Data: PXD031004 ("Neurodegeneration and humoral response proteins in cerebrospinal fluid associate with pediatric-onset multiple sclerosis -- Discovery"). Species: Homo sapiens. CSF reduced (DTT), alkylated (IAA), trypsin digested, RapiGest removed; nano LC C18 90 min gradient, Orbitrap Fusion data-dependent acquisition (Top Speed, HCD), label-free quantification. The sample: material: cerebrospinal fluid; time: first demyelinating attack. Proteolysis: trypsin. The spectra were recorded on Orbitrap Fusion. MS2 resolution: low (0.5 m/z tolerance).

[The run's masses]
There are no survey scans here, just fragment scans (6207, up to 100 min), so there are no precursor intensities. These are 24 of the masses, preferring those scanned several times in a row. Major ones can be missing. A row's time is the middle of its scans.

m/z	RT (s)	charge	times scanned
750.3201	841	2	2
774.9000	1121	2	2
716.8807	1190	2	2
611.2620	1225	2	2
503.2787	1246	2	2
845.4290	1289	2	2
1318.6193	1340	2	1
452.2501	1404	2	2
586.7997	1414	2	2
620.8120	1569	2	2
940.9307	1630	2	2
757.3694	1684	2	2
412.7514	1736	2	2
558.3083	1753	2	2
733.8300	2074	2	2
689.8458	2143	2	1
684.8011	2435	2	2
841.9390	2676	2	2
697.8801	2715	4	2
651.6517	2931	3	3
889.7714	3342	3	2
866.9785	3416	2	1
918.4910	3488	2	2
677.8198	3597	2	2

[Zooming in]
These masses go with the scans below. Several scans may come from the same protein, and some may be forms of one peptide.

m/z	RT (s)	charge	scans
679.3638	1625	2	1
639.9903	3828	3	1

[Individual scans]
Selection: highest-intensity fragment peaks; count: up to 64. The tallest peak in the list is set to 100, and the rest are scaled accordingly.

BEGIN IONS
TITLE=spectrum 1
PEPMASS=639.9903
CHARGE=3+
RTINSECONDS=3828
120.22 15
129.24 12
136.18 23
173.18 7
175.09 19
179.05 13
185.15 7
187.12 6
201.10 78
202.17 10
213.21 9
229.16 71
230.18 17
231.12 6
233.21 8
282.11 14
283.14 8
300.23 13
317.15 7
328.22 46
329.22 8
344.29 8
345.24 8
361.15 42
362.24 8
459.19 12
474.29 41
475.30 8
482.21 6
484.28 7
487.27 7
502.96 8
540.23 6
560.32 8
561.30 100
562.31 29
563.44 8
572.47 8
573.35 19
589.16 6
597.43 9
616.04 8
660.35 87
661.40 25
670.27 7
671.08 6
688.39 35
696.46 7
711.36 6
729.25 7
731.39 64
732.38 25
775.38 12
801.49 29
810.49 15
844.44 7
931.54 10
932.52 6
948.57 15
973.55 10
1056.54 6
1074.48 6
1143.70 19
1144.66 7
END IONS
Proposed peptide: no peptide assigned

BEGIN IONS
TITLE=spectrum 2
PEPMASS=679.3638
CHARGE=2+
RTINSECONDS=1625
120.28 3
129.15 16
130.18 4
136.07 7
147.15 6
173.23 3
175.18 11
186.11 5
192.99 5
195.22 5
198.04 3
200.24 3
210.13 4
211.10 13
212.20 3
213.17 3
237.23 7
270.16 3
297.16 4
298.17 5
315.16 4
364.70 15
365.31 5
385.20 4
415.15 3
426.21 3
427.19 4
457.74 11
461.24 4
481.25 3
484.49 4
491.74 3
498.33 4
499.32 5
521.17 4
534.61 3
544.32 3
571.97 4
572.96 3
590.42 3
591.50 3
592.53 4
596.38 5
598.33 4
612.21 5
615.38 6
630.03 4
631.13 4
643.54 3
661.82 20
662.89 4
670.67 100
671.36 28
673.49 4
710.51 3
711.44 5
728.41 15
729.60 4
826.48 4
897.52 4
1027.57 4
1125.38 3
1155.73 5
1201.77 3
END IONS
Proposed peptide: unassigned

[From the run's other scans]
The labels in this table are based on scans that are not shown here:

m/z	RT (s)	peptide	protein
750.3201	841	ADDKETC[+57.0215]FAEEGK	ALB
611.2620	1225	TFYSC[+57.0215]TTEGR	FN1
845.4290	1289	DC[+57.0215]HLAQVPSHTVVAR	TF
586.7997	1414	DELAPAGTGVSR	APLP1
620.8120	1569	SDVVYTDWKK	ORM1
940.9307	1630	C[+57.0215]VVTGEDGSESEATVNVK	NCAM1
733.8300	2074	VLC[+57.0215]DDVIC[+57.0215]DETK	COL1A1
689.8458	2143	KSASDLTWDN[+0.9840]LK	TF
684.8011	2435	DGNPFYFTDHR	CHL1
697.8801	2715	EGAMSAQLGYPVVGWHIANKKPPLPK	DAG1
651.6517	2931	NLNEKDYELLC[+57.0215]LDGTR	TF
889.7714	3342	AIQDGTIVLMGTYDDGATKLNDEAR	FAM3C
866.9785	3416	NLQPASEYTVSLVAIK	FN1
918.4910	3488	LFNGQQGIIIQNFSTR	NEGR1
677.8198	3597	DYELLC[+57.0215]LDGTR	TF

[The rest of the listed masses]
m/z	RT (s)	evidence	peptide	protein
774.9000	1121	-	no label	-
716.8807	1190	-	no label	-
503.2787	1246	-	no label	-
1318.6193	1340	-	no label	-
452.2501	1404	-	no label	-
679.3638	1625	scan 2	no label	-
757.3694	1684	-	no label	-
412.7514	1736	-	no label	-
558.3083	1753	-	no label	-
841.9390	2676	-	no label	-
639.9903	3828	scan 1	no label	-